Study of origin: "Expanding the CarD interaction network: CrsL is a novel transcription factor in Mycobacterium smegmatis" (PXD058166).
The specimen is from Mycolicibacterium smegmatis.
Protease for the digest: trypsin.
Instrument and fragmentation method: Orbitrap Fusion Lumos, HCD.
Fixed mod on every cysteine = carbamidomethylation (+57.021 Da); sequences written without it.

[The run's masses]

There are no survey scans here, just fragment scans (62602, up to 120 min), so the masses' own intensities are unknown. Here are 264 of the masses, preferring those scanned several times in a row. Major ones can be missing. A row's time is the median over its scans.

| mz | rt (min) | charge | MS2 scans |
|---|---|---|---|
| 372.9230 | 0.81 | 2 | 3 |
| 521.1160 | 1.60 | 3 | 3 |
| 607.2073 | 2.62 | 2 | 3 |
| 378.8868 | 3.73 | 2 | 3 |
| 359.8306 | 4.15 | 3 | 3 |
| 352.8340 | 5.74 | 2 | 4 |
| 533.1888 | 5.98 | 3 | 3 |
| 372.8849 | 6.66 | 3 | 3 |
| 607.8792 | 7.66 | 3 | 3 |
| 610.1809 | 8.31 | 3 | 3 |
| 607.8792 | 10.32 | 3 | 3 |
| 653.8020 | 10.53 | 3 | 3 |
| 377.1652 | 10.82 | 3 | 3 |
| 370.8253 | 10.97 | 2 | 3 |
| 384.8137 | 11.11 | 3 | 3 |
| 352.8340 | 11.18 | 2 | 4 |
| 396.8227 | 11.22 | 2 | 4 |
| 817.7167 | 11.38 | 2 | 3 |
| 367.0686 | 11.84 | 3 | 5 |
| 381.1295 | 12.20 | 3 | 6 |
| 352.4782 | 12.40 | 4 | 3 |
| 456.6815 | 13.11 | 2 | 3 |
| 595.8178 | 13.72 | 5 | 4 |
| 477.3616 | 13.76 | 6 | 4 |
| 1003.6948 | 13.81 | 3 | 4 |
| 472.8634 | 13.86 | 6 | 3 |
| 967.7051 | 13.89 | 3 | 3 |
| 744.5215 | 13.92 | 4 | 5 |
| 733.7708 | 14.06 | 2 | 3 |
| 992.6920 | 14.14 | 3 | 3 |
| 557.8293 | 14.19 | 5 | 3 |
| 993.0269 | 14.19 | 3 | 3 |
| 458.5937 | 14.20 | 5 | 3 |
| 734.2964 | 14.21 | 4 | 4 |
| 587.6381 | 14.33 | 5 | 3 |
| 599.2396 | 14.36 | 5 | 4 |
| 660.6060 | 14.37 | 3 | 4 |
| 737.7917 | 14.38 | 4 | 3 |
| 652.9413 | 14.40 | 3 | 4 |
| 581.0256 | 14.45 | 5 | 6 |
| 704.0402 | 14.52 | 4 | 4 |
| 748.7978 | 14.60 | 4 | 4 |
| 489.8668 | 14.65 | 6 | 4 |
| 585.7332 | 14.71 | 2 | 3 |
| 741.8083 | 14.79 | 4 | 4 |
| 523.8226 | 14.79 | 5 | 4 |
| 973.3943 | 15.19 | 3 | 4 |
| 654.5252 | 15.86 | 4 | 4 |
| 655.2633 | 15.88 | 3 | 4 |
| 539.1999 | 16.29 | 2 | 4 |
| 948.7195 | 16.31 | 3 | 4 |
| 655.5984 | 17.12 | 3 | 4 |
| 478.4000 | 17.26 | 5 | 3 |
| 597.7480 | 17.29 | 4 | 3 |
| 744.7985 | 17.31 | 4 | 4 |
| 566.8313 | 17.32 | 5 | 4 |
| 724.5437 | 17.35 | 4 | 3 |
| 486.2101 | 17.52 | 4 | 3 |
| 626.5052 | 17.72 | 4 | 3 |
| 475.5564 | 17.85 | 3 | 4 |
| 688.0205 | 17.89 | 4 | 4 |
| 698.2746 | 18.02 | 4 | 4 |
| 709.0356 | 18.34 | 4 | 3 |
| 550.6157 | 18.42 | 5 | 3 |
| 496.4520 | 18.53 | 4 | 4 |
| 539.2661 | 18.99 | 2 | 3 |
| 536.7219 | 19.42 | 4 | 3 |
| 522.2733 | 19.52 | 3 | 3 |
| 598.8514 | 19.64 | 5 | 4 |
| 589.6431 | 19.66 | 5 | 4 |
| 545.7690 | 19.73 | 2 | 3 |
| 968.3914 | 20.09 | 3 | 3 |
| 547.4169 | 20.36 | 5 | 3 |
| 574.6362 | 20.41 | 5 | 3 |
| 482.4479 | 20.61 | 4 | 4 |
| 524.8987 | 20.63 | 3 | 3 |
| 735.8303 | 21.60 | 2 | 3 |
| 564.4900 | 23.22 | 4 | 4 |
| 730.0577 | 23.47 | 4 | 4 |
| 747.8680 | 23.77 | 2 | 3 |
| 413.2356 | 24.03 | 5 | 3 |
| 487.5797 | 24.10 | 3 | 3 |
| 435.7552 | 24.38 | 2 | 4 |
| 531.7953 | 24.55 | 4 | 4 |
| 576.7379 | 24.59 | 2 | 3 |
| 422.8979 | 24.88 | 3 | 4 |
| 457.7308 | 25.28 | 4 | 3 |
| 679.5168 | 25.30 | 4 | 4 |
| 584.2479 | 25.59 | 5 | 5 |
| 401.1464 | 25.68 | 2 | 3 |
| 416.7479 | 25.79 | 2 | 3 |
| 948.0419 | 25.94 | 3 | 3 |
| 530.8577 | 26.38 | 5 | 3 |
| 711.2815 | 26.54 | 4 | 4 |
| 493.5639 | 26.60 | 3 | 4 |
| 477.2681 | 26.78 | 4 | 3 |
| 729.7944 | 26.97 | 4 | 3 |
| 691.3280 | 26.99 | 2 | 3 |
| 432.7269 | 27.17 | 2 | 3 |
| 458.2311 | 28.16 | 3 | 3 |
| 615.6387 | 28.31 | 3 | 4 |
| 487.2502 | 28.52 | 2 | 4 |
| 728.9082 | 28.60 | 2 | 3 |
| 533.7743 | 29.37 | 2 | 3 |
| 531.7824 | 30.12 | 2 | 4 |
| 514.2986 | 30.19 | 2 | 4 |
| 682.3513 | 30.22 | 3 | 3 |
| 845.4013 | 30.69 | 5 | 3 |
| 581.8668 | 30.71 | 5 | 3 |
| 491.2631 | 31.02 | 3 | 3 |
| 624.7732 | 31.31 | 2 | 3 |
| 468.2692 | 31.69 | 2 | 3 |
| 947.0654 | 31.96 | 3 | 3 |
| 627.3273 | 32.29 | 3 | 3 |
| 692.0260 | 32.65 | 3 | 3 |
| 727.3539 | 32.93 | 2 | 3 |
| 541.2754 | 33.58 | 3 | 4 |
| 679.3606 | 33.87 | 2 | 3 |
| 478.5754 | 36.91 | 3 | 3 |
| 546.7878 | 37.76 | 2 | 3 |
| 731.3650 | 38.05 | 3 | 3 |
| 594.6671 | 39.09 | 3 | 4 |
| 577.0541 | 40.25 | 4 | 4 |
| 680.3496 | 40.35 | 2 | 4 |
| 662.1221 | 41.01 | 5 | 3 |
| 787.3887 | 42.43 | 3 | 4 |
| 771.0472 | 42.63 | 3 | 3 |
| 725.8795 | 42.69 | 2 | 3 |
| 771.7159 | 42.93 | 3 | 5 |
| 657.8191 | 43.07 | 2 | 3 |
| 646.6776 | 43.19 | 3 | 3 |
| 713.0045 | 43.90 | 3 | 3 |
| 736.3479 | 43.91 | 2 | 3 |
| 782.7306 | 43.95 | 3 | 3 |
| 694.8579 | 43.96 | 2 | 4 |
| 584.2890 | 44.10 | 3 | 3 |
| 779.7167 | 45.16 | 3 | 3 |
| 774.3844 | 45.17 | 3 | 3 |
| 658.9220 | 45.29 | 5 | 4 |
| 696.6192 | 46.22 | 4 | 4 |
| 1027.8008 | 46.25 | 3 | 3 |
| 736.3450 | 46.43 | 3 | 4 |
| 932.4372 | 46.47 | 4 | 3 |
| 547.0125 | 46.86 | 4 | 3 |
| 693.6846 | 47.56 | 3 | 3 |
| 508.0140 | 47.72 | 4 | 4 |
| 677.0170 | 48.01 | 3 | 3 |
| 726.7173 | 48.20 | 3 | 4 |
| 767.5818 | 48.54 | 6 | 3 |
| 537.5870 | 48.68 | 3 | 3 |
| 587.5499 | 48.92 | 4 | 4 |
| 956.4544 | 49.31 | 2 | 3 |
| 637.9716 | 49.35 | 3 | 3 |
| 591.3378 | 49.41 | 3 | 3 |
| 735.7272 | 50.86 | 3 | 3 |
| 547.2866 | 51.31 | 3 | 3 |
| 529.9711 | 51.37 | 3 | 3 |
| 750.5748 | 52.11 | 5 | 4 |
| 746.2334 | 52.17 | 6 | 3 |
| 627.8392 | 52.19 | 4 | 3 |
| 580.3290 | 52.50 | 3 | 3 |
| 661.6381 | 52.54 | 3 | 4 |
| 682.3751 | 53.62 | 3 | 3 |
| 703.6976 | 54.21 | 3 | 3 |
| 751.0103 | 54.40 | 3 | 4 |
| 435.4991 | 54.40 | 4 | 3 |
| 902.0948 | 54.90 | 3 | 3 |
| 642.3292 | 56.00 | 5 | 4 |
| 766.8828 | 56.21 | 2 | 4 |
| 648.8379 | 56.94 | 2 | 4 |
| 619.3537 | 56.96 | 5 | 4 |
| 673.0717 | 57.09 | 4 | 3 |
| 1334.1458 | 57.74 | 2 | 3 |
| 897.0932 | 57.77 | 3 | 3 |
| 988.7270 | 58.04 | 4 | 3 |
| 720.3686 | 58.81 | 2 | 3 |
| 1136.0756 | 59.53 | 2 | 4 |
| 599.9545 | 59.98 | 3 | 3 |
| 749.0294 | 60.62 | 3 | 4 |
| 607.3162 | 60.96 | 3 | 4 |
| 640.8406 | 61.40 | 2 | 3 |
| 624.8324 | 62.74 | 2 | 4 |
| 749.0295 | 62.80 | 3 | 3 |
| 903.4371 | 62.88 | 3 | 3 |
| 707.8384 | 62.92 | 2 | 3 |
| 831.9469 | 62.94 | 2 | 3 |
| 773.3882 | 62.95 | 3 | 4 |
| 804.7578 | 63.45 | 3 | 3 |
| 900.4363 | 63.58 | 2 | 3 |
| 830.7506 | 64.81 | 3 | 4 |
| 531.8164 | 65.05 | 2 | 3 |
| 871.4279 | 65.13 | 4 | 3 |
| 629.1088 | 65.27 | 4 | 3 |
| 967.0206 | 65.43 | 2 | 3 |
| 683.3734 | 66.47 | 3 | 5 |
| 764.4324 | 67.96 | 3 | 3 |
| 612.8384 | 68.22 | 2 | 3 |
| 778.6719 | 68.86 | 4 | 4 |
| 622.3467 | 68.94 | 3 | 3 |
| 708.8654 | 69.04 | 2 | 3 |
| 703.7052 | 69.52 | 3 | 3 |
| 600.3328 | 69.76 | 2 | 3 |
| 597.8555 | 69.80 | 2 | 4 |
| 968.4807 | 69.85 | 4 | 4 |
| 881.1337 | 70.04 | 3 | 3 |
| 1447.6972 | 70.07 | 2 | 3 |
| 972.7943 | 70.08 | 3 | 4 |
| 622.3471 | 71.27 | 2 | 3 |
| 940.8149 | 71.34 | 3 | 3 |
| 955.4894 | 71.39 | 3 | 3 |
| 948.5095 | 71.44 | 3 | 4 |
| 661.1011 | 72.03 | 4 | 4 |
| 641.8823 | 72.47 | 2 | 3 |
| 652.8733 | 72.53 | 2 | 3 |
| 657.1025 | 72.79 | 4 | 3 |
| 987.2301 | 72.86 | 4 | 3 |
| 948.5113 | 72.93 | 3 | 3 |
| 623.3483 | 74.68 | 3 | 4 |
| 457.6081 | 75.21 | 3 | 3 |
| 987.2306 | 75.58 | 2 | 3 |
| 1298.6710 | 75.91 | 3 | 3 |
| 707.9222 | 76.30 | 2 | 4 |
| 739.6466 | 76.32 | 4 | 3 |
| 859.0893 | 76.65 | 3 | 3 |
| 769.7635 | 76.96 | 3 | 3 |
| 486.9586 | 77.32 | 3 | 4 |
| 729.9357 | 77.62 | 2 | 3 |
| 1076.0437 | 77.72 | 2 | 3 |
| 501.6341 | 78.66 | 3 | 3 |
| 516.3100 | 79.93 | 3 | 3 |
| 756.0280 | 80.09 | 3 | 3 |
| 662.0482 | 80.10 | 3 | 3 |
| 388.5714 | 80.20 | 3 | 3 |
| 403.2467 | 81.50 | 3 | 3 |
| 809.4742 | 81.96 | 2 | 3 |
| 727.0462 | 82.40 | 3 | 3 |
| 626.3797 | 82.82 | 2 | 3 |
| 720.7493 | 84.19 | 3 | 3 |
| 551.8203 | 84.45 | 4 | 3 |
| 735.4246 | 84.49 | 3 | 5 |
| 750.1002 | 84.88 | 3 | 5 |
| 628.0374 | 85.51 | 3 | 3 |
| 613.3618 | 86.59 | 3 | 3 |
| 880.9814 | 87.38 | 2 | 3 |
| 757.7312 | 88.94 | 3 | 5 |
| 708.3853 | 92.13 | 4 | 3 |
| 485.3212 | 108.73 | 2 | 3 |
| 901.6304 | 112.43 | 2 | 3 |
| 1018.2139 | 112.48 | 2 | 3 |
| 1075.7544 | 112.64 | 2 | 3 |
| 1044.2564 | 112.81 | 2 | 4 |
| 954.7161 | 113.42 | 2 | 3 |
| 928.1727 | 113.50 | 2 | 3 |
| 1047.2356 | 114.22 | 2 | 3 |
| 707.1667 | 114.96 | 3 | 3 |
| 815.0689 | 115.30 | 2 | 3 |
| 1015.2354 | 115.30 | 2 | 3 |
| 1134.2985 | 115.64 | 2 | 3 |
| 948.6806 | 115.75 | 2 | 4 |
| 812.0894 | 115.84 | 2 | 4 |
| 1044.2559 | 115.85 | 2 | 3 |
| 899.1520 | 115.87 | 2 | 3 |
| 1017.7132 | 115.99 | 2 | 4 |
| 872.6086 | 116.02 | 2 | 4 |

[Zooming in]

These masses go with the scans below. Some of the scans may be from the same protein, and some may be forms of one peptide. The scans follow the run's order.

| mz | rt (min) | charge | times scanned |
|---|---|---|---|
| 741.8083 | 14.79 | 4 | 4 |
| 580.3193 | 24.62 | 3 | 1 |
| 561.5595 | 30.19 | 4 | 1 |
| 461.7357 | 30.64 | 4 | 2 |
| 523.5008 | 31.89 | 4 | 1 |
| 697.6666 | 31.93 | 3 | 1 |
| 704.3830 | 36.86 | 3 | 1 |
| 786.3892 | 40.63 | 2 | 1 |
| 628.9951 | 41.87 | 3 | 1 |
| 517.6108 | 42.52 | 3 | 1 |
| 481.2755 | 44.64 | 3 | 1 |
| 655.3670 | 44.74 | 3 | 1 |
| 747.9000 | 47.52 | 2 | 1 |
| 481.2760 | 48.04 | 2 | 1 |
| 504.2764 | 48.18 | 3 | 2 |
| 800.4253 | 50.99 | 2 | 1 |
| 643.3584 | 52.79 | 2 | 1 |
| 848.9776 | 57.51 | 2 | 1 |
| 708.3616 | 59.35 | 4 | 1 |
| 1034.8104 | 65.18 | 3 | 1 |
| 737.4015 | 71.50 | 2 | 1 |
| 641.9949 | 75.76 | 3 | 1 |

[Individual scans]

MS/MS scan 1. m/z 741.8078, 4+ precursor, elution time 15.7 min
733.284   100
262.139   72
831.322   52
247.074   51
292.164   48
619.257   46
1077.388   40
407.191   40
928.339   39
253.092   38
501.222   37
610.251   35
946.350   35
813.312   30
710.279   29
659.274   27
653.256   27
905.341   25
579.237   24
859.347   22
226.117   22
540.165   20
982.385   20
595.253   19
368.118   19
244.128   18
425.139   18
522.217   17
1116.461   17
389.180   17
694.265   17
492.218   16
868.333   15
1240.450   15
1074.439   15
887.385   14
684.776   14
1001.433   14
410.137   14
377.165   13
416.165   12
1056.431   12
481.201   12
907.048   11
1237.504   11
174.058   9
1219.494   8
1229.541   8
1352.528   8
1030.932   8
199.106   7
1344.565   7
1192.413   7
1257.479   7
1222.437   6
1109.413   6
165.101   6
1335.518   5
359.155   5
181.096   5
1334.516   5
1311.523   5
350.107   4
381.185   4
Possible identities: no reliable match

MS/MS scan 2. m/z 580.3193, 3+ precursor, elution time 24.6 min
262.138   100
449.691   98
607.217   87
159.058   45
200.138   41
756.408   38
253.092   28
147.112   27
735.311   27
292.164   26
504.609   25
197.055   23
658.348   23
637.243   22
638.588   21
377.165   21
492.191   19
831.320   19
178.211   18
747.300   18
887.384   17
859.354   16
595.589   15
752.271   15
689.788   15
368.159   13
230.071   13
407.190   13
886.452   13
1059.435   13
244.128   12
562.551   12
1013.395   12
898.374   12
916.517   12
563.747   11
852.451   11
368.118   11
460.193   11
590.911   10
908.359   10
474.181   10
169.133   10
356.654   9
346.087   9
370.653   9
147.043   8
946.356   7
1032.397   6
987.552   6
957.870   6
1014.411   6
Possible identities:
1) NLPVAEQAGQVETVKR: moderate
Fragment matches:
262.138   100 "none"
449.691   98 "none"
607.217   87 "none"
159.058   45 "none"
200.138   41 "a2"
756.408   38 "y14(2+)"
253.092   28 "none"
147.112   27 "none"
735.311   27 "none"
292.164   26 "none"
504.609   25 "y14(3+)"
197.055   23 "none"
658.348   23 "y12(2+)"
637.243   22 "none"
638.588   21 "none"
377.165   21 "none"
492.191   19 "none"
831.320   19 "none"
178.211   18 "none"
747.300   18 "none"
887.384   17 "none"
859.354   16 "none"
595.589   15 "none"
752.271   15 "none"
689.788   15 "none"
368.159   13 "none"
230.071   13 "none"
407.190   13 "none"
886.452   13 "none"
1059.435   13 "none"
244.128   12 "none"
562.551   12 "none"
1013.395   12 "none"
898.374   12 "none"
916.517   12 "y8"
563.747   11 "none"
852.451   11 "none"
368.118   11 "none"
460.193   11 "none"
590.911   10 "none"
908.359   10 "none"
474.181   10 "none"
169.133   10 "none"
356.654   9 "none"
346.087   9 "none"
370.653   9 "none"
147.043   8 "none"
946.356   7 "none"
1032.397   6 "none"
987.552   6 "y9"
957.870   6 "none"
1014.411   6 "none"

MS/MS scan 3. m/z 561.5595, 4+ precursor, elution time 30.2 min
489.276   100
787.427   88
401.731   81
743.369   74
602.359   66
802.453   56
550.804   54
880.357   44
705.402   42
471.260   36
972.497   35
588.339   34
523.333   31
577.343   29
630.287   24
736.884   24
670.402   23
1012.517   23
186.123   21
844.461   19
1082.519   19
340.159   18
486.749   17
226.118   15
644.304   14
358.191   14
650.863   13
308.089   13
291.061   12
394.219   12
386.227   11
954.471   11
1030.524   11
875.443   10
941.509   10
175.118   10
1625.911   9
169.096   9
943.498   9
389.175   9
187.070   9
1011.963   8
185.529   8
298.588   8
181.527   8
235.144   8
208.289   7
Possible identities:
1) RPGVLFTGDSLGAGKPASGAGISK: high
Fragment matches:
489.276   100 "none"
787.427   88 "y9"
401.731   81 "none"
743.369   74 "none"
602.359   66 "none"
802.453   56 "none"
550.804   54 "y13(2+)"
880.357   44 "none"
705.402   42 "none"
471.260   36 "none"
972.497   35 "none"
588.339   34 "none"
523.333   31 "b5"
577.343   29 "none"
630.287   24 "none"
736.884   24 "y17(2+)"
670.402   23 "b6"
1012.517   23 "b10-18"
186.123   21 "none"
844.461   19 "none"
1082.519   19 "none"
340.159   18 "none"
486.749   17 "none"
226.118   15 "none"
644.304   14 "none"
358.191   14 "none"
650.863   13 "y15(2+)"
308.089   13 "none"
291.061   12 "none"
394.219   12 "y9(2+)"
386.227   11 "b7(2+)"
954.471   11 "none"
1030.524   11 "b10"
875.443   10 "none"
941.509   10 "none"
175.118   10 "none"
1625.911   9 "none"
169.096   9 "none"
943.498   9 "b9"
389.175   9 "none"
187.070   9 "none"
1011.963   8 "none"
185.529   8 "none"
298.588   8 "none"
181.527   8 "none"
235.144   8 "none"
208.289   7 "none"

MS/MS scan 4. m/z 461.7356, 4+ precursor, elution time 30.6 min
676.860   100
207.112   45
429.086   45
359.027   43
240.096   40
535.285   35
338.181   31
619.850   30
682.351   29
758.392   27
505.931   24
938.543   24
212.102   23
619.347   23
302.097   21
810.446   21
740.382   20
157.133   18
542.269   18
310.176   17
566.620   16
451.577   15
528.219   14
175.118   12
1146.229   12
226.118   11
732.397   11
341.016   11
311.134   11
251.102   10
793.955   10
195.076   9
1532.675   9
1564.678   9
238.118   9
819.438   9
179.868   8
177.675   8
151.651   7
Possible identities:
1) EQAYDDAIKKFPQYK: very high
Fragment matches:
676.860   100 "y11(2+)"
207.112   45 "none"
429.086   45 "none"
359.027   43 "none"
240.096   40 "b2-18"
535.285   35 "y4"
338.181   31 "none"
619.850   30 "y10(2+)+i"
682.351   29 "y5"
758.392   27 "y12(2+)"
505.931   24 "y12(3+)"
938.543   24 "y7"
212.102   23 "none"
619.347   23 "y10(2+)"
302.097   21 "internal DDA"
810.446   21 "y6"
740.382   20 "none"
157.133   18 "none"
542.269   18 "none"
310.176   17 "y2"
566.620   16 "none"
451.577   15 "y11(3+)"
528.219   14 "none"
175.118   12 "none"
1146.229   12 "none"
226.118   11 "internal PQ"
732.397   11 "none"
341.016   11 "none"
311.134   11 "b3-18"
251.102   10 "none"
793.955   10 "none"
195.076   9 "none"
1532.675   9 "none"
1564.678   9 "none"
238.118   9 "none"
819.438   9 "none"
179.868   8 "none"
177.675   8 "none"
151.651   7 "none"

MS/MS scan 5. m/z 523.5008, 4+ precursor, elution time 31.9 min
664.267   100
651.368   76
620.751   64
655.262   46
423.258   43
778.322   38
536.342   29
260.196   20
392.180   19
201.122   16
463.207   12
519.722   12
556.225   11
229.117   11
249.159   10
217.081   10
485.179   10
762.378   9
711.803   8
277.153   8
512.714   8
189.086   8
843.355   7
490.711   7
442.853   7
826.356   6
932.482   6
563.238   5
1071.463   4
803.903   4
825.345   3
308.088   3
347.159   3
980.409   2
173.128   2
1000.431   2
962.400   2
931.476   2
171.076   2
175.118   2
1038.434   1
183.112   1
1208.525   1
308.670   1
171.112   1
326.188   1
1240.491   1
Possible identities:
1) SEMHANRPDSDSLDIYLK: very high
Fragment matches:
664.267   100 "b12(2+)"
651.368   76 "y5"
620.751   64 "b11(2+)"
655.262   46 "b12-18(2+)"
423.258   43 "y3"
778.322   38 "b14(2+)"
536.342   29 "y4"
260.196   20 "y2"
392.180   19 "internal DIY"
201.122   16 "internal SL"
463.207   12 "none"
519.722   12 "b9(2+)"
556.225   11 "none"
229.117   11 "internal LD"
249.159   10 "internal IY-28"
217.081   10 "b2"
485.179   10 "b4"
762.378   9 "none"
711.803   8 "b13-18(2+)"
277.153   8 "internal IY"
512.714   8 "none"
189.086   8 "a2"
843.355   7 "none"
490.711   7 "none"
442.853   7 "none"
826.356   6 "b7"
932.482   6 "none"
563.238   5 "b10(2+)"
1071.463   4 "none"
803.903   4 "y14(2+)"
825.345   3 "none"
308.088   3 "none"
347.159   3 "none"
980.409   2 "none"
173.128   2 "internal SL-28"
1000.431   2 "none"
962.400   2 "none"
931.476   2 "none"
171.076   2 "none"
175.118   2 "none"
1038.434   1 "b9"
183.112   1 "internal SL-18"
1208.525   1 "none"
308.670   1 "none"
171.112   1 "none"
326.188   1 "y5(2+)"
1240.491   1 "b11"

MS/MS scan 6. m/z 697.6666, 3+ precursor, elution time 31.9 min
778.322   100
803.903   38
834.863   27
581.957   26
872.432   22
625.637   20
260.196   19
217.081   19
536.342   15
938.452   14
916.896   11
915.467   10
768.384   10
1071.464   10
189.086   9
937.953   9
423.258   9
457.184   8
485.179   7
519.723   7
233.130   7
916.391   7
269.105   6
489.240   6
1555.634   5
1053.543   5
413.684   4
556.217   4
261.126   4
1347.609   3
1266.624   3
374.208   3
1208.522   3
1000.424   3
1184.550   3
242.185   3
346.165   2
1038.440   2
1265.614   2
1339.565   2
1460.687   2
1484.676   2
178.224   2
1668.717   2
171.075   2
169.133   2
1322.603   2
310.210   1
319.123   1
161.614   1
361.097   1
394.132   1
Same neutral mass as scan 5, in a different charge state and at about the same time. Recurring here: scan 5's b4, b9, b9(2+), b14(2+), y2, y3, y4 and y14(2+).
Possible identities:
1) SEMHANRPDSDSLDIYLK: very high
Fragment matches:
778.322   100 "b14(2+)"
803.903   38 "y14(2+)"
834.863   27 "b15(2+)"
581.957   26 "y15(3+)"
872.432   22 "y15(2+)"
625.637   20 "y16(3+)"
260.196   19 "y2"
217.081   19 "b2"
536.342   15 "y4"
938.452   14 "y16(2+)+i"
916.896   11 "b16(2+)+i"
915.467   10 "none"
768.384   10 "y13(2+)"
1071.464   10 "none"
189.086   9 "a2"
937.953   9 "y16(2+)"
423.258   9 "y3"
457.184   8 "a4"
485.179   7 "b4"
519.723   7 "b9(2+)"
233.130   7 "none"
916.391   7 "b16(2+)"
269.105   6 "internal MH"
489.240   6 "none"
1555.634   5 "b14"
1053.543   5 "y9"
413.684   4 "b7(2+)"
556.217   4 "b5"
261.126   4 "none"
1347.609   3 "none"
1266.624   3 "y11+i"
374.208   3 "none"
1208.522   3 "none"
1000.424   3 "none"
1184.550   3 "none"
242.185   3 "y2-18"
346.165   2 "none"
1038.440   2 "b9"
1265.614   2 "y11"
1339.565   2 "none"
1460.687   2 "none"
1484.676   2 "none"
178.224   2 "none"
1668.717   2 "b15"
171.075   2 "none"
169.133   2 "none"
1322.603   2 "none"
310.210   1 "none"
319.123   1 "none"
161.614   1 "none"
361.097   1 "none"
394.132   1 "none"

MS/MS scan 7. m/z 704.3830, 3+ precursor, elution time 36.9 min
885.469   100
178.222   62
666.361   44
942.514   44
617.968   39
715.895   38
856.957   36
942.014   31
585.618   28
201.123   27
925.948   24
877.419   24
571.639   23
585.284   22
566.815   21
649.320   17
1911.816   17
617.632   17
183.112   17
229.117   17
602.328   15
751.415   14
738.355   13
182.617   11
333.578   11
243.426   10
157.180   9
Possible identities:
1) EVLGPNAVQAGSLNRPGYLR: high
Fragment matches:
885.469   100 "y17(2+)"
178.222   62 "none"
666.361   44 "y12(2+)"
942.514   44 "y18(2+)+i"
617.968   39 "none"
715.895   38 "y13(2+)"
856.957   36 "y16(2+)"
942.014   31 "y18(2+)"
585.618   28 "none"
201.123   27 "a2"
925.948   24 "none"
877.419   24 "none"
571.639   23 "none"
585.284   22 "none"
566.815   21 "y10(2+)"
649.320   17 "none"
1911.816   17 "none"
617.632   17 "none"
183.112   17 "none"
229.117   17 "b2"
602.328   15 "y11(2+)"
751.415   14 "y14(2+)"
738.355   13 "none"
182.617   11 "none"
333.578   11 "none"
243.426   10 "none"
157.180   9 "none"

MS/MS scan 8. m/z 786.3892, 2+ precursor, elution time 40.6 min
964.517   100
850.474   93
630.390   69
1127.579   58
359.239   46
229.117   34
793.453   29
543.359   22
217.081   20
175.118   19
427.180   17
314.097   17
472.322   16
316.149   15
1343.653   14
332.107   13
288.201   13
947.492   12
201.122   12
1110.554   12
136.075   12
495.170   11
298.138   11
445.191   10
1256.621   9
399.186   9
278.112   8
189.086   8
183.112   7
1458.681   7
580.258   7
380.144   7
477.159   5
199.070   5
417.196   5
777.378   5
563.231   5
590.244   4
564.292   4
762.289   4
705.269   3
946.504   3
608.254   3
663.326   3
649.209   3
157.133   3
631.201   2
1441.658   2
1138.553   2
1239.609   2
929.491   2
Possible identities:
1) IDSEYNGYSAIAIR: very high
Fragment matches:
964.517   100 "y9"
850.474   93 "y8"
630.390   69 "y6"
1127.579   58 "y10"
359.239   46 "y3"
229.117   34 "b2"
793.453   29 "y7"
543.359   22 "y5"
217.081   20 "internal SE"
175.118   19 "y1"
427.180   17 "b4-18"
314.097   17 "internal DSE-18"
472.322   16 "y4"
316.149   15 "b3"
1343.653   14 "y12"
332.107   13 "internal DSE"
288.201   13 "y2"
947.492   12 "y9-17"
201.122   12 "a2"
1110.554   12 "y10-17"
136.075   12 "Y immonium"
495.170   11 "internal DSEY"
298.138   11 "b3-18"
445.191   10 "b4"
1256.621   9 "y11"
399.186   9 "none"
278.112   8 "internal YN"
189.086   8 "internal SE-28"
183.112   7 "none"
1458.681   7 "y13"
580.258   7 "a5"
380.144   7 "internal SEY"
477.159   5 "none"
199.070   5 "internal SE-18"
417.196   5 "a4"
777.378   5 "precursor-18(2+)"
563.231   5 "none"
590.244   4 "b5-18"
564.292   4 "y10(2+)"
762.289   4 "b7-17"
705.269   3 "b6-17"
946.504   3 "y9-18"
608.254   3 "b5"
663.326   3 "y12-18(2+)"
649.209   3 "none"
157.133   3 "none"
631.201   2 "none"
1441.658   2 "y13-17"
1138.553   2 "none"
1239.609   2 "none"
929.491   2 "none"

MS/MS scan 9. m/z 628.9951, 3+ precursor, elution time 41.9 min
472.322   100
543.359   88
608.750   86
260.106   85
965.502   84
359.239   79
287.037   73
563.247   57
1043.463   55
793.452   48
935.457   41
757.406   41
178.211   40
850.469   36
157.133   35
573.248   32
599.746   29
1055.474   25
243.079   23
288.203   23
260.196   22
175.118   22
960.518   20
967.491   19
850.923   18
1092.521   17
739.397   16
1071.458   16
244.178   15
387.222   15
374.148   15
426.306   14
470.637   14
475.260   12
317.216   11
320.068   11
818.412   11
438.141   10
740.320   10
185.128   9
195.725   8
Against scan 8, this peptide measures about 313.20 Da heavier. The peaks in common include scan 8's y1, y2, y3, y4, y5, y7 and y8.
Possible identities:
1) ALKIDSEYN(+0.98)GYSAIAIR: very high
Fragment matches:
472.322   100 "y4"
543.359   88 "y5"
608.750   86 "none"
260.106   85 "none"
965.502   84 "y9"
359.239   79 "y3"
287.037   73 "none"
563.247   57 "none"
1043.463   55 "none"
793.452   48 "y7"
935.457   41 "none"
757.406   41 "b7"
178.211   40 "none"
850.469   36 "y8"
157.133   35 "a2"
573.248   32 "none"
599.746   29 "none"
1055.474   25 "none"
243.079   23 "none"
288.203   23 "y2"
260.196   22 "none"
175.118   22 "y1"
960.518   20 "none"
967.491   19 "none"
850.923   18 "y15(2+)"
1092.521   17 "b10"
739.397   16 "b7-18"
1071.458   16 "none"
244.178   15 "none"
387.222   15 "none"
374.148   15 "none"
426.306   14 "b4"
470.637   14 "none"
475.260   12 "none"
317.216   11 "none"
320.068   11 "none"
818.412   11 "none"
438.141   10 "none"
740.320   10 "none"
185.128   9 "b2"
195.725   8 "none"

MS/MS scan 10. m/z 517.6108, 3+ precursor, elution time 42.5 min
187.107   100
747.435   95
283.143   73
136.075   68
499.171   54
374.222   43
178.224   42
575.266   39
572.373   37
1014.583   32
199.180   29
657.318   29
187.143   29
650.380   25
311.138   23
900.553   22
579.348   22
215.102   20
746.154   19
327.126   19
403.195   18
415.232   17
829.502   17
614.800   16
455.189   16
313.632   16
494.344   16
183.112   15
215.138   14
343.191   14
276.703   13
Possible identities:
1) DVAGKDAFPASFVVK: high
Fragment matches:
187.107   100 "a2"
747.435   95 "y7"
283.143   73 "none"
136.075   68 "none"
499.171   54 "none"
374.222   43 "y7(2+)"
178.224   42 "none"
575.266   39 "none"
572.373   37 "none"
1014.583   32 "none"
199.180   29 "none"
657.318   29 "b7"
187.143   29 "none"
650.380   25 "y6"
311.138   23 "none"
900.553   22 "none"
579.348   22 "y5"
215.102   20 "b2"
746.154   19 "none"
327.126   19 "none"
403.195   18 "internal FPAS"
415.232   17 "none"
829.502   17 "none"
614.800   16 "none"
455.189   16 "none"
313.632   16 "none"
494.344   16 "none"
183.112   15 "none"
215.138   14 "none"
343.191   14 "none"
276.703   13 "none"

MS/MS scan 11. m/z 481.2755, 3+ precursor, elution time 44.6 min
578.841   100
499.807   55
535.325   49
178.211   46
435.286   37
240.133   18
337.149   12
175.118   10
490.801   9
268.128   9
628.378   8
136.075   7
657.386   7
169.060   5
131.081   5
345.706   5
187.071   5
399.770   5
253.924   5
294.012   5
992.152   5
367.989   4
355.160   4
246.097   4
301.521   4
Possible identities:
1) EGVSAEAALGLLRR: very high
Fragment matches:
578.841   100 "y11(2+)"
499.807   55 "y9(2+)"
535.325   49 "y10(2+)"
178.211   46 "none"
435.286   37 "y8(2+)"
240.133   18 "none"
337.149   12 "none"
175.118   10 "y1"
490.801   9 "y9-18(2+)"
268.128   9 "b3-18"
628.378   8 "y12(2+)"
136.075   7 "none"
657.386   7 "none"
169.060   5 "b2-18"
131.081   5 "none"
345.706   5 "none"
187.071   5 "b2"
399.770   5 "y7(2+)"
253.924   5 "none"
294.012   5 "none"
992.152   5 "none"
367.989   4 "none"
355.160   4 "b4-18"
246.097   4 "none"
301.521   4 "none"

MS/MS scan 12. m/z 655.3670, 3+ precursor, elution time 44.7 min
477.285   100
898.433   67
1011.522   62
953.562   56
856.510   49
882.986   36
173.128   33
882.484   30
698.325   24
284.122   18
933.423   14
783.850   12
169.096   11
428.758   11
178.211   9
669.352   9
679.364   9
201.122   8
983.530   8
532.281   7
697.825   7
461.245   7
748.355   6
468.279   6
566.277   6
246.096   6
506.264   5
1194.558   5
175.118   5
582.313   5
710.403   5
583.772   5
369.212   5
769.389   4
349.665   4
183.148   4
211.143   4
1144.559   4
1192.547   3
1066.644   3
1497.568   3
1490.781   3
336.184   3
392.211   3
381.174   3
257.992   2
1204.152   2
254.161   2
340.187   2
Possible identities:
1) SLPREWELPPIEELKK: high
Fragment matches:
477.285   100 "y8(2+)"
898.433   67 "b7"
1011.522   62 "b8"
953.562   56 "y8"
856.510   49 "y7"
882.986   36 "y14(2+)+i"
173.128   33 "a2"
882.484   30 "y14(2+)"
698.325   24 "internal PREWE"
284.122   18 "none"
933.423   14 "none"
783.850   12 "none"
169.096   11 "none"
428.758   11 "y7(2+)"
178.211   9 "none"
669.352   9 "none"
679.364   9 "internal PPIEEL"
201.122   8 "b2"
983.530   8 "a8"
532.281   7 "none"
697.825   7 "none"
461.245   7 "none"
748.355   6 "none"
468.279   6 "y8-18(2+)"
566.277   6 "internal PPIEE"
246.096   6 "none"
506.264   5 "b8(2+)"
1194.558   5 "none"
175.118   5 "none"
582.313   5 "internal PIEEL"
710.403   5 "internal PIEELK"
583.772   5 "none"
369.212   5 "none"
769.389   4 "b6"
349.665   4 "none"
183.148   4 "internal LP-28"
211.143   4 "internal LP"
1144.559   4 "none"
1192.547   3 "none"
1066.644   3 "y9"
1497.568   3 "none"
1490.781   3 "none"
336.184   3 "none"
392.211   3 "none"
381.174   3 "none"
257.992   2 "none"
1204.152   2 "none"
254.161   2 "internal PR"
340.187   2 "internal ELP"

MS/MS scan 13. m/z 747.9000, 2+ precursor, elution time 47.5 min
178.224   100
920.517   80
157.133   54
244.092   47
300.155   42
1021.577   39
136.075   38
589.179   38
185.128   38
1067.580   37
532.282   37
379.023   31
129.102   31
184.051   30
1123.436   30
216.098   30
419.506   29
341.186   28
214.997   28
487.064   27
Possible identities:
1) ALDQFYQANLIAK: high
Fragment matches:
178.224   100 "none"
920.517   80 "y8"
157.133   54 "a2"
244.092   47 "none"
300.155   42 "b3"
1021.577   39 "none"
136.075   38 "Y immonium"
589.179   38 "none"
185.128   38 "b2"
1067.580   37 "y9"
532.282   37 "none"
379.023   31 "none"
129.102   31 "y1-18"
184.051   30 "none"
1123.436   30 "none"
216.098   30 "none"
419.506   29 "none"
341.186   28 "none"
214.997   28 "none"
487.064   27 "none"

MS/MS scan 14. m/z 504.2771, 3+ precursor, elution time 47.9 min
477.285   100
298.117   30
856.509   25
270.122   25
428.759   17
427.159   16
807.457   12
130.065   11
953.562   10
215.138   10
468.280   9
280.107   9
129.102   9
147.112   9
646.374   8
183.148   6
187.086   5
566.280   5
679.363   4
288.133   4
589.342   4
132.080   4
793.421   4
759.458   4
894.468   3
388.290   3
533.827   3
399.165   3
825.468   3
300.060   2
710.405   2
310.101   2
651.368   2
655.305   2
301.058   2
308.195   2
Relative to scan 12, the neutral mass is about 453.27 Da lighter. Shared peaks include scan 12's y7, y7(2+), y8 and y8(2+).
Possible identities:
1) EWELPPIEELKK: very high
Fragment matches:
477.285   100 "y8(2+)"
298.117   30 "b2-18"
856.509   25 "y7"
270.122   25 "none"
428.759   17 "y7(2+)"
427.159   16 "b3-18"
807.457   12 "none"
130.065   11 "none"
953.562   10 "y8"
215.138   10 "none"
468.280   9 "y8-18(2+)"
280.107   9 "none"
129.102   9 "y1-18"
147.112   9 "y1"
646.374   8 "y5"
183.148   6 "none"
187.086   5 "none"
566.280   5 "internal PPIEE"
679.363   4 "internal PPIEEL"
288.133   4 "a2"
589.342   4 "y10-18(2+)"
132.080   4 "none"
793.421   4 "none"
759.458   4 "y6"
894.468   3 "none"
388.290   3 "y3"
533.827   3 "y9(2+)"
399.165   3 "none"
825.468   3 "none"
300.060   2 "none"
710.405   2 "internal PIEELK"
310.101   2 "none"
651.368   2 "none"
655.305   2 "b5"
301.058   2 "none"
308.195   2 "internal LPP"

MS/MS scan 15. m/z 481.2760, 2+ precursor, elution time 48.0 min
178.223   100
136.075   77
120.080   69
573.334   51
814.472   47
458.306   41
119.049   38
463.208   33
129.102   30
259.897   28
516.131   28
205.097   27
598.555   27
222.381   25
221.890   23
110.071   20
Possible identities:
1) FGALDALVR: very high
Fragment matches:
178.223   100 "none"
136.075   77 "none"
120.080   69 "F immonium"
573.334   51 "y5"
814.472   47 "y8"
458.306   41 "y4"
119.049   38 "none"
463.208   33 "none"
129.102   30 "none"
259.897   28 "none"
516.131   28 "none"
205.097   27 "b2"
598.555   27 "none"
222.381   25 "none"
221.890   23 "none"
110.071   20 "none"

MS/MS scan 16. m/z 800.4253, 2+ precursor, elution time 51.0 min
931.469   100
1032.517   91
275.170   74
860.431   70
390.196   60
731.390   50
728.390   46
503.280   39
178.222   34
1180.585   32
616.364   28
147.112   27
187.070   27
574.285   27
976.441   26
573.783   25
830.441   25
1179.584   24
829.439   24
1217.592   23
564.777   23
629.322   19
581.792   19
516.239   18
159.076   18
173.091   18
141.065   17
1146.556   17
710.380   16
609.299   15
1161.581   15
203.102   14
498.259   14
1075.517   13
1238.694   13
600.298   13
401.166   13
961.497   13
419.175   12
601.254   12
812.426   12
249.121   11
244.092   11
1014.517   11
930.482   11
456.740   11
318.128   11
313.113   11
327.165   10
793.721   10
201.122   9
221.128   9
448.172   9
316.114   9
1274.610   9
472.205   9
Possible identities:
1) LLVGAAVGVGDDAWTR: low
Fragment matches:
931.469   100 "none"
1032.517   91 "none"
275.170   74 "none"
860.431   70 "none"
390.196   60 "none"
731.390   50 "none"
728.390   46 "none"
503.280   39 "none"
178.222   34 "none"
1180.585   32 "none"
616.364   28 "none"
147.112   27 "none"
187.070   27 "none"
574.285   27 "y11(2+)+i"
976.441   26 "y9"
573.783   25 "y11(2+)"
830.441   25 "none"
1179.584   24 "none"
829.439   24 "none"
1217.592   23 "y12"
564.777   23 "y11-18(2+)"
629.322   19 "none"
581.792   19 "none"
516.239   18 "none"
159.076   18 "none"
173.091   18 "none"
141.065   17 "none"
1146.556   17 "y11"
710.380   16 "none"
609.299   15 "y12(2+)"
1161.581   15 "none"
203.102   14 "none"
498.259   14 "none"
1075.517   13 "y10"
1238.694   13 "none"
600.298   13 "y12-18(2+)"
401.166   13 "none"
961.497   13 "none"
419.175   12 "none"
601.254   12 "none"
812.426   12 "none"
249.121   11 "none"
244.092   11 "none"
1014.517   11 "none"
930.482   11 "none"
456.740   11 "none"
318.128   11 "none"
313.113   11 "none"
327.165   10 "none"
793.721   10 "none"
201.122   9 "none"
221.128   9 "none"
448.172   9 "none"
316.114   9 "none"
1274.610   9 "y13"
472.205   9 "none"
Further peaks fit a co-eluting peptide: ADGSGKLVTTTDAFTAEDLLDGAK [z=3] - y1 147.112, b2 187.070, b3 244.092, y3 275.170, y4 390.196, y5 503.280, b6 516.239, y6 616.364, b7 629.322, b8 728.390, y7 731.390, b9 829.439, y8 860.431, y9 931.469, y10 1032.517, y11 1179.584

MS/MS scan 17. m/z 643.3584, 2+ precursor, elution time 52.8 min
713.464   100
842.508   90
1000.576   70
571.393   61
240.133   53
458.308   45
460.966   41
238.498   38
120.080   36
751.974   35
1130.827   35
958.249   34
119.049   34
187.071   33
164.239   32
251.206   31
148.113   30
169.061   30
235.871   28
Possible identities:
1) EGVSAEAALGLLR: very high
Fragment matches:
713.464   100 "y7"
842.508   90 "y8"
1000.576   70 "y10"
571.393   61 "y5"
240.133   53 "none"
458.308   45 "y4"
460.966   41 "none"
238.498   38 "none"
120.080   36 "none"
751.974   35 "none"
1130.827   35 "none"
958.249   34 "none"
119.049   34 "none"
187.071   33 "b2"
164.239   32 "none"
251.206   31 "none"
148.113   30 "none"
169.061   30 "b2-18"
235.871   28 "none"

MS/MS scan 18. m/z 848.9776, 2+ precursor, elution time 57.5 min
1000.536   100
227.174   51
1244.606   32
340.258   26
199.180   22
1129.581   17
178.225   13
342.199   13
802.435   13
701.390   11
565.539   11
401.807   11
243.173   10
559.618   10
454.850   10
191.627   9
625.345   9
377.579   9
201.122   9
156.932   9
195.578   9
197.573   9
Possible identities:
1) LLLLDEPTTGLDVAAR: high
Fragment matches:
1000.536   100 "y10"
227.174   51 "b2"
1244.606   32 "y12"
340.258   26 "b3"
199.180   22 "a2"
1129.581   17 "y11"
178.225   13 "none"
342.199   13 "internal LLD"
802.435   13 "y8"
701.390   11 "y7"
565.539   11 "none"
401.807   11 "none"
243.173   10 "none"
559.618   10 "none"
454.850   10 "none"
191.627   9 "none"
625.345   9 "none"
377.579   9 "none"
201.122   9 "none"
156.932   9 "none"
195.578   9 "none"
197.573   9 "none"

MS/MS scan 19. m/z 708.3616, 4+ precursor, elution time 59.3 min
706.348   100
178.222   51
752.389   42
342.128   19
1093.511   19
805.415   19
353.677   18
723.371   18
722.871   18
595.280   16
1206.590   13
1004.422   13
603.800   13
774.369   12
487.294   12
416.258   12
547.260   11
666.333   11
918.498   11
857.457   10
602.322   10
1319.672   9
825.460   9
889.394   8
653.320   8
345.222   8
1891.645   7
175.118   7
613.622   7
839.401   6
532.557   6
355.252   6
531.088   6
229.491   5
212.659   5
Possible identities:
1) GLTHADPKDPLGELLVGLDDGDDAAAVR: high
Fragment matches:
706.348   100 "none"
178.222   51 "none"
752.389   42 "none"
342.128   19 "none"
1093.511   19 "none"
805.415   19 "none"
353.677   18 "none"
723.371   18 "b14(2+)+i"
722.871   18 "b14(2+)"
595.280   16 "b6"
1206.590   13 "none"
1004.422   13 "y10"
603.800   13 "none"
774.369   12 "y8"
487.294   12 "y5"
416.258   12 "y4"
547.260   11 "none"
666.333   11 "b13(2+)"
918.498   11 "none"
857.457   10 "b17(2+)"
602.322   10 "y6"
1319.672   9 "none"
825.460   9 "none"
889.394   8 "y9"
653.320   8 "none"
345.222   8 "y3"
1891.645   7 "none"
175.118   7 "y1"
613.622   7 "none"
839.401   6 "none"
532.557   6 "none"
355.252   6 "none"
531.088   6 "none"
229.491   5 "none"
212.659   5 "none"
Further peaks fit a co-eluting peptide: SSIHDLVPEDILVPEGFTR [z=3] - b6 653.320, y6 706.348, b7 752.389, y7 805.415, y8 918.498, b10 1093.511, b11 1206.590, b12 1319.672

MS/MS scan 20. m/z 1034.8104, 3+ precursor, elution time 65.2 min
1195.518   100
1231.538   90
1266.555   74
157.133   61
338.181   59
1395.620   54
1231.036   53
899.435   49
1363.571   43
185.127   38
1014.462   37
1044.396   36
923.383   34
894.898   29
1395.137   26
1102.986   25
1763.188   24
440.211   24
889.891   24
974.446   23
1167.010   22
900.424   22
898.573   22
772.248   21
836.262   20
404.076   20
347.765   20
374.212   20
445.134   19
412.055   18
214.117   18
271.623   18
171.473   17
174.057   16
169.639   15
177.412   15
Possible identities:
1) ALESGLAAGECAIAALQNGGPDDFTNYAQR + a sodium ion in place of a proton (+21.982 Da) (site open): low
Fragment matches:
1195.518   100 "y22(2+)"
1231.538   90 "y23(2+)+i"
1266.555   74 "y24(2+)"
157.133   61 "a2"
338.181   59 "none"
1395.620   54 "none"
1231.036   53 "y23(2+)"
899.435   49 "b10"
1363.571   43 "none"
185.127   38 "b2"
1014.462   37 "y8"
1044.396   36 "none"
923.383   34 "none"
894.898   29 "y16(2+)"
1395.137   26 "y27(2+)"
1102.986   25 "none"
1763.188   24 "none"
440.211   24 "b5-18"
889.891   24 "none"
974.446   23 "none"
1167.010   22 "y21(2+)"
900.424   22 "none"
898.573   22 "none"
772.248   21 "none"
836.262   20 "none"
404.076   20 "none"
347.765   20 "none"
374.212   20 "y3"
445.134   19 "none"
412.055   18 "none"
214.117   18 "none"
271.623   18 "none"
171.473   17 "none"
174.057   16 "none"
169.639   15 "none"
177.412   15 "none"

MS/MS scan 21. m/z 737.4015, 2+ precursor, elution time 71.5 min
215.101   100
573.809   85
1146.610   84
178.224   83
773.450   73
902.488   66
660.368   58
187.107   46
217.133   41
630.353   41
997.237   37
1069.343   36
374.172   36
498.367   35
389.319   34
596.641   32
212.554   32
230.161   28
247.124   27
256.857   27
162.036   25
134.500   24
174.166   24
Possible identities:
1) DVLPFELAAETLR: high
Fragment matches:
215.101   100 "b2"
573.809   85 "y10(2+)"
1146.610   84 "y10"
178.224   83 "none"
773.450   73 "y7"
902.488   66 "y8"
660.368   58 "y6"
187.107   46 "a2"
217.133   41 "none"
630.353   41 "y11(2+)"
997.237   37 "none"
1069.343   36 "none"
374.172   36 "internal PFE"
498.367   35 "none"
389.319   34 "none"
596.641   32 "none"
212.554   32 "none"
230.161   28 "none"
247.124   27 "none"
256.857   27 "none"
162.036   25 "none"
134.500   24 "none"
174.166   24 "none"

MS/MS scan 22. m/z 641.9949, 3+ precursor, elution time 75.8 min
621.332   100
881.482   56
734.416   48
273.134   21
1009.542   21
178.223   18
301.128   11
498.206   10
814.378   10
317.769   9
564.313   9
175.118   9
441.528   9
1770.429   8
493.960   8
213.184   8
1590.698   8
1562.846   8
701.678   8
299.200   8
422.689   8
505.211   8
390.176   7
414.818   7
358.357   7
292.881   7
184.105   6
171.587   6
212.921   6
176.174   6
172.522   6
Possible identities:
1) NWQSINATQFLGEFLR: very high
Fragment matches:
621.332   100 "y5"
881.482   56 "y7"
734.416   48 "y6"
273.134   21 "a2"
1009.542   21 "y8"
178.223   18 "none"
301.128   11 "b2"
498.206   10 "b4-18"
814.378   10 "b7"
317.769   9 "none"
564.313   9 "y4"
175.118   9 "y1"
441.528   9 "none"
1770.429   8 "none"
493.960   8 "none"
213.184   8 "none"
1590.698   8 "none"
1562.846   8 "none"
701.678   8 "none"
299.200   8 "none"
422.689   8 "none"
505.211   8 "none"
390.176   7 "none"
414.818   7 "none"
358.357   7 "none"
292.881   7 "none"
184.105   6 "none"
171.587   6 "none"
212.921   6 "none"
176.174   6 "none"
172.522   6 "none"

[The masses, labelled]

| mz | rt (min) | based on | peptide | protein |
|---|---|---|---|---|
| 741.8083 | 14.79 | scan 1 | unlabelled | - |
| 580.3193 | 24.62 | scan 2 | NLPVAEQAGQVETVKR (uncertain) | guaB, if the peptide is right |
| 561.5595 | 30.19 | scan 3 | RPGVLFTGDSLGAGKPASGAGISK | Geranylgeranyl reductase (I7G7T9) |
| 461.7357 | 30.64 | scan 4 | EQAYDDAIKKFPQYK | Cell division protein FtsX (A0QU62) |
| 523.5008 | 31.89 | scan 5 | SEMHANRPDSDSLDIYLK | Geranylgeranyl reductase (I7G7T9) |
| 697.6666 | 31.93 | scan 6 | SEMHANRPDSDSLDIYLK | Geranylgeranyl reductase (I7G7T9) |
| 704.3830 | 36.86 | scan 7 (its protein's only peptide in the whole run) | EVLGPNAVQAGSLNRPGYLR | alaS (rests on one peptide) |
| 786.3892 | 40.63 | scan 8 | IDSEYNGYSAIAIR | Geranylgeranyl reductase (I7G7T9) |
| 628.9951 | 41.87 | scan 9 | ALKIDSEYN(+0.98)GYSAIAIR | Geranylgeranyl reductase (I7G7T9) |
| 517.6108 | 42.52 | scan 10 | DVAGKDAFPASFVVK | Cell division protein FtsX (A0QU62) |
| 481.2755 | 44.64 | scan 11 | EGVSAEAALGLLRR | guaB |
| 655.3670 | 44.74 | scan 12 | SLPREWELPPIEELKK | Geranylgeranyl reductase (I7G7T9) |
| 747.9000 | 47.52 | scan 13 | ALDQFYQANLIAK | Cell division protein FtsX (A0QU62) |
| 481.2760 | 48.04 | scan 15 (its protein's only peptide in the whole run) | FGALDALVR | ligB (rests on one peptide) |
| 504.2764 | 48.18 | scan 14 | EWELPPIEELKK | Geranylgeranyl reductase (I7G7T9) |
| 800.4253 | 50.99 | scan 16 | LLVGAAVGVGDDAWTR (uncertain) | guaB, if the peptide is right |
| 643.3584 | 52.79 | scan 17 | EGVSAEAALGLLR | guaB |
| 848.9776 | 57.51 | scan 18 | LLLLDEPTTGLDVAAR | ABC-type molybdenum transport system, ATPase component/photorepair protein PhrA (A0QX91) |
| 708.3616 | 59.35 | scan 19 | GLTHADPKDPLGELLVGLDDGDDAAAVR | selD |
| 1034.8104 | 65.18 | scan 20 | ALESGLAAGECAIAALQNGGPDDFTNYAQR with a sodium ion in place of a proton (+21.982 Da) (unlocalised) (only a guess) | Geranylgeranyl reductase (I7G7T9), if the peptide is right |
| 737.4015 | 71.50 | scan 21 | DVLPFELAAETLR | selD |
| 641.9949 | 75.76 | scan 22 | NWQSINATQFLGEFLR | Geranylgeranyl reductase (I7G7T9) |

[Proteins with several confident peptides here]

- Scans 3, 5, 6, 8, 9, 12, 14 and 22: 7 peptides of Geranylgeranyl reductase (MSMEI_0998, I7G7T9). These scans cover residues 165-199, 233-264 and 284-307 of its 395 residues. Scan 20 may belong here too.
- Scans 4, 10 and 13: 3 peptides of Cell division protein FtsX (MSMEG_2090, A0QU62). These scans cover residues 100-129 and 250-262 of its 298 residues.
- Scans 11 and 17: 2 peptides of Inosine-5'-monophosphate dehydrogenase (guaB, I7G4D6). These scans cover residues 234-247 of its 564 residues. Scans 2 and 16 may belong here too.
- Scans 19 and 21: 2 peptides of Selenide, water dikinase (selD, I7G6L5). These scans cover residues 32-59 and 114-126 of its 333 residues.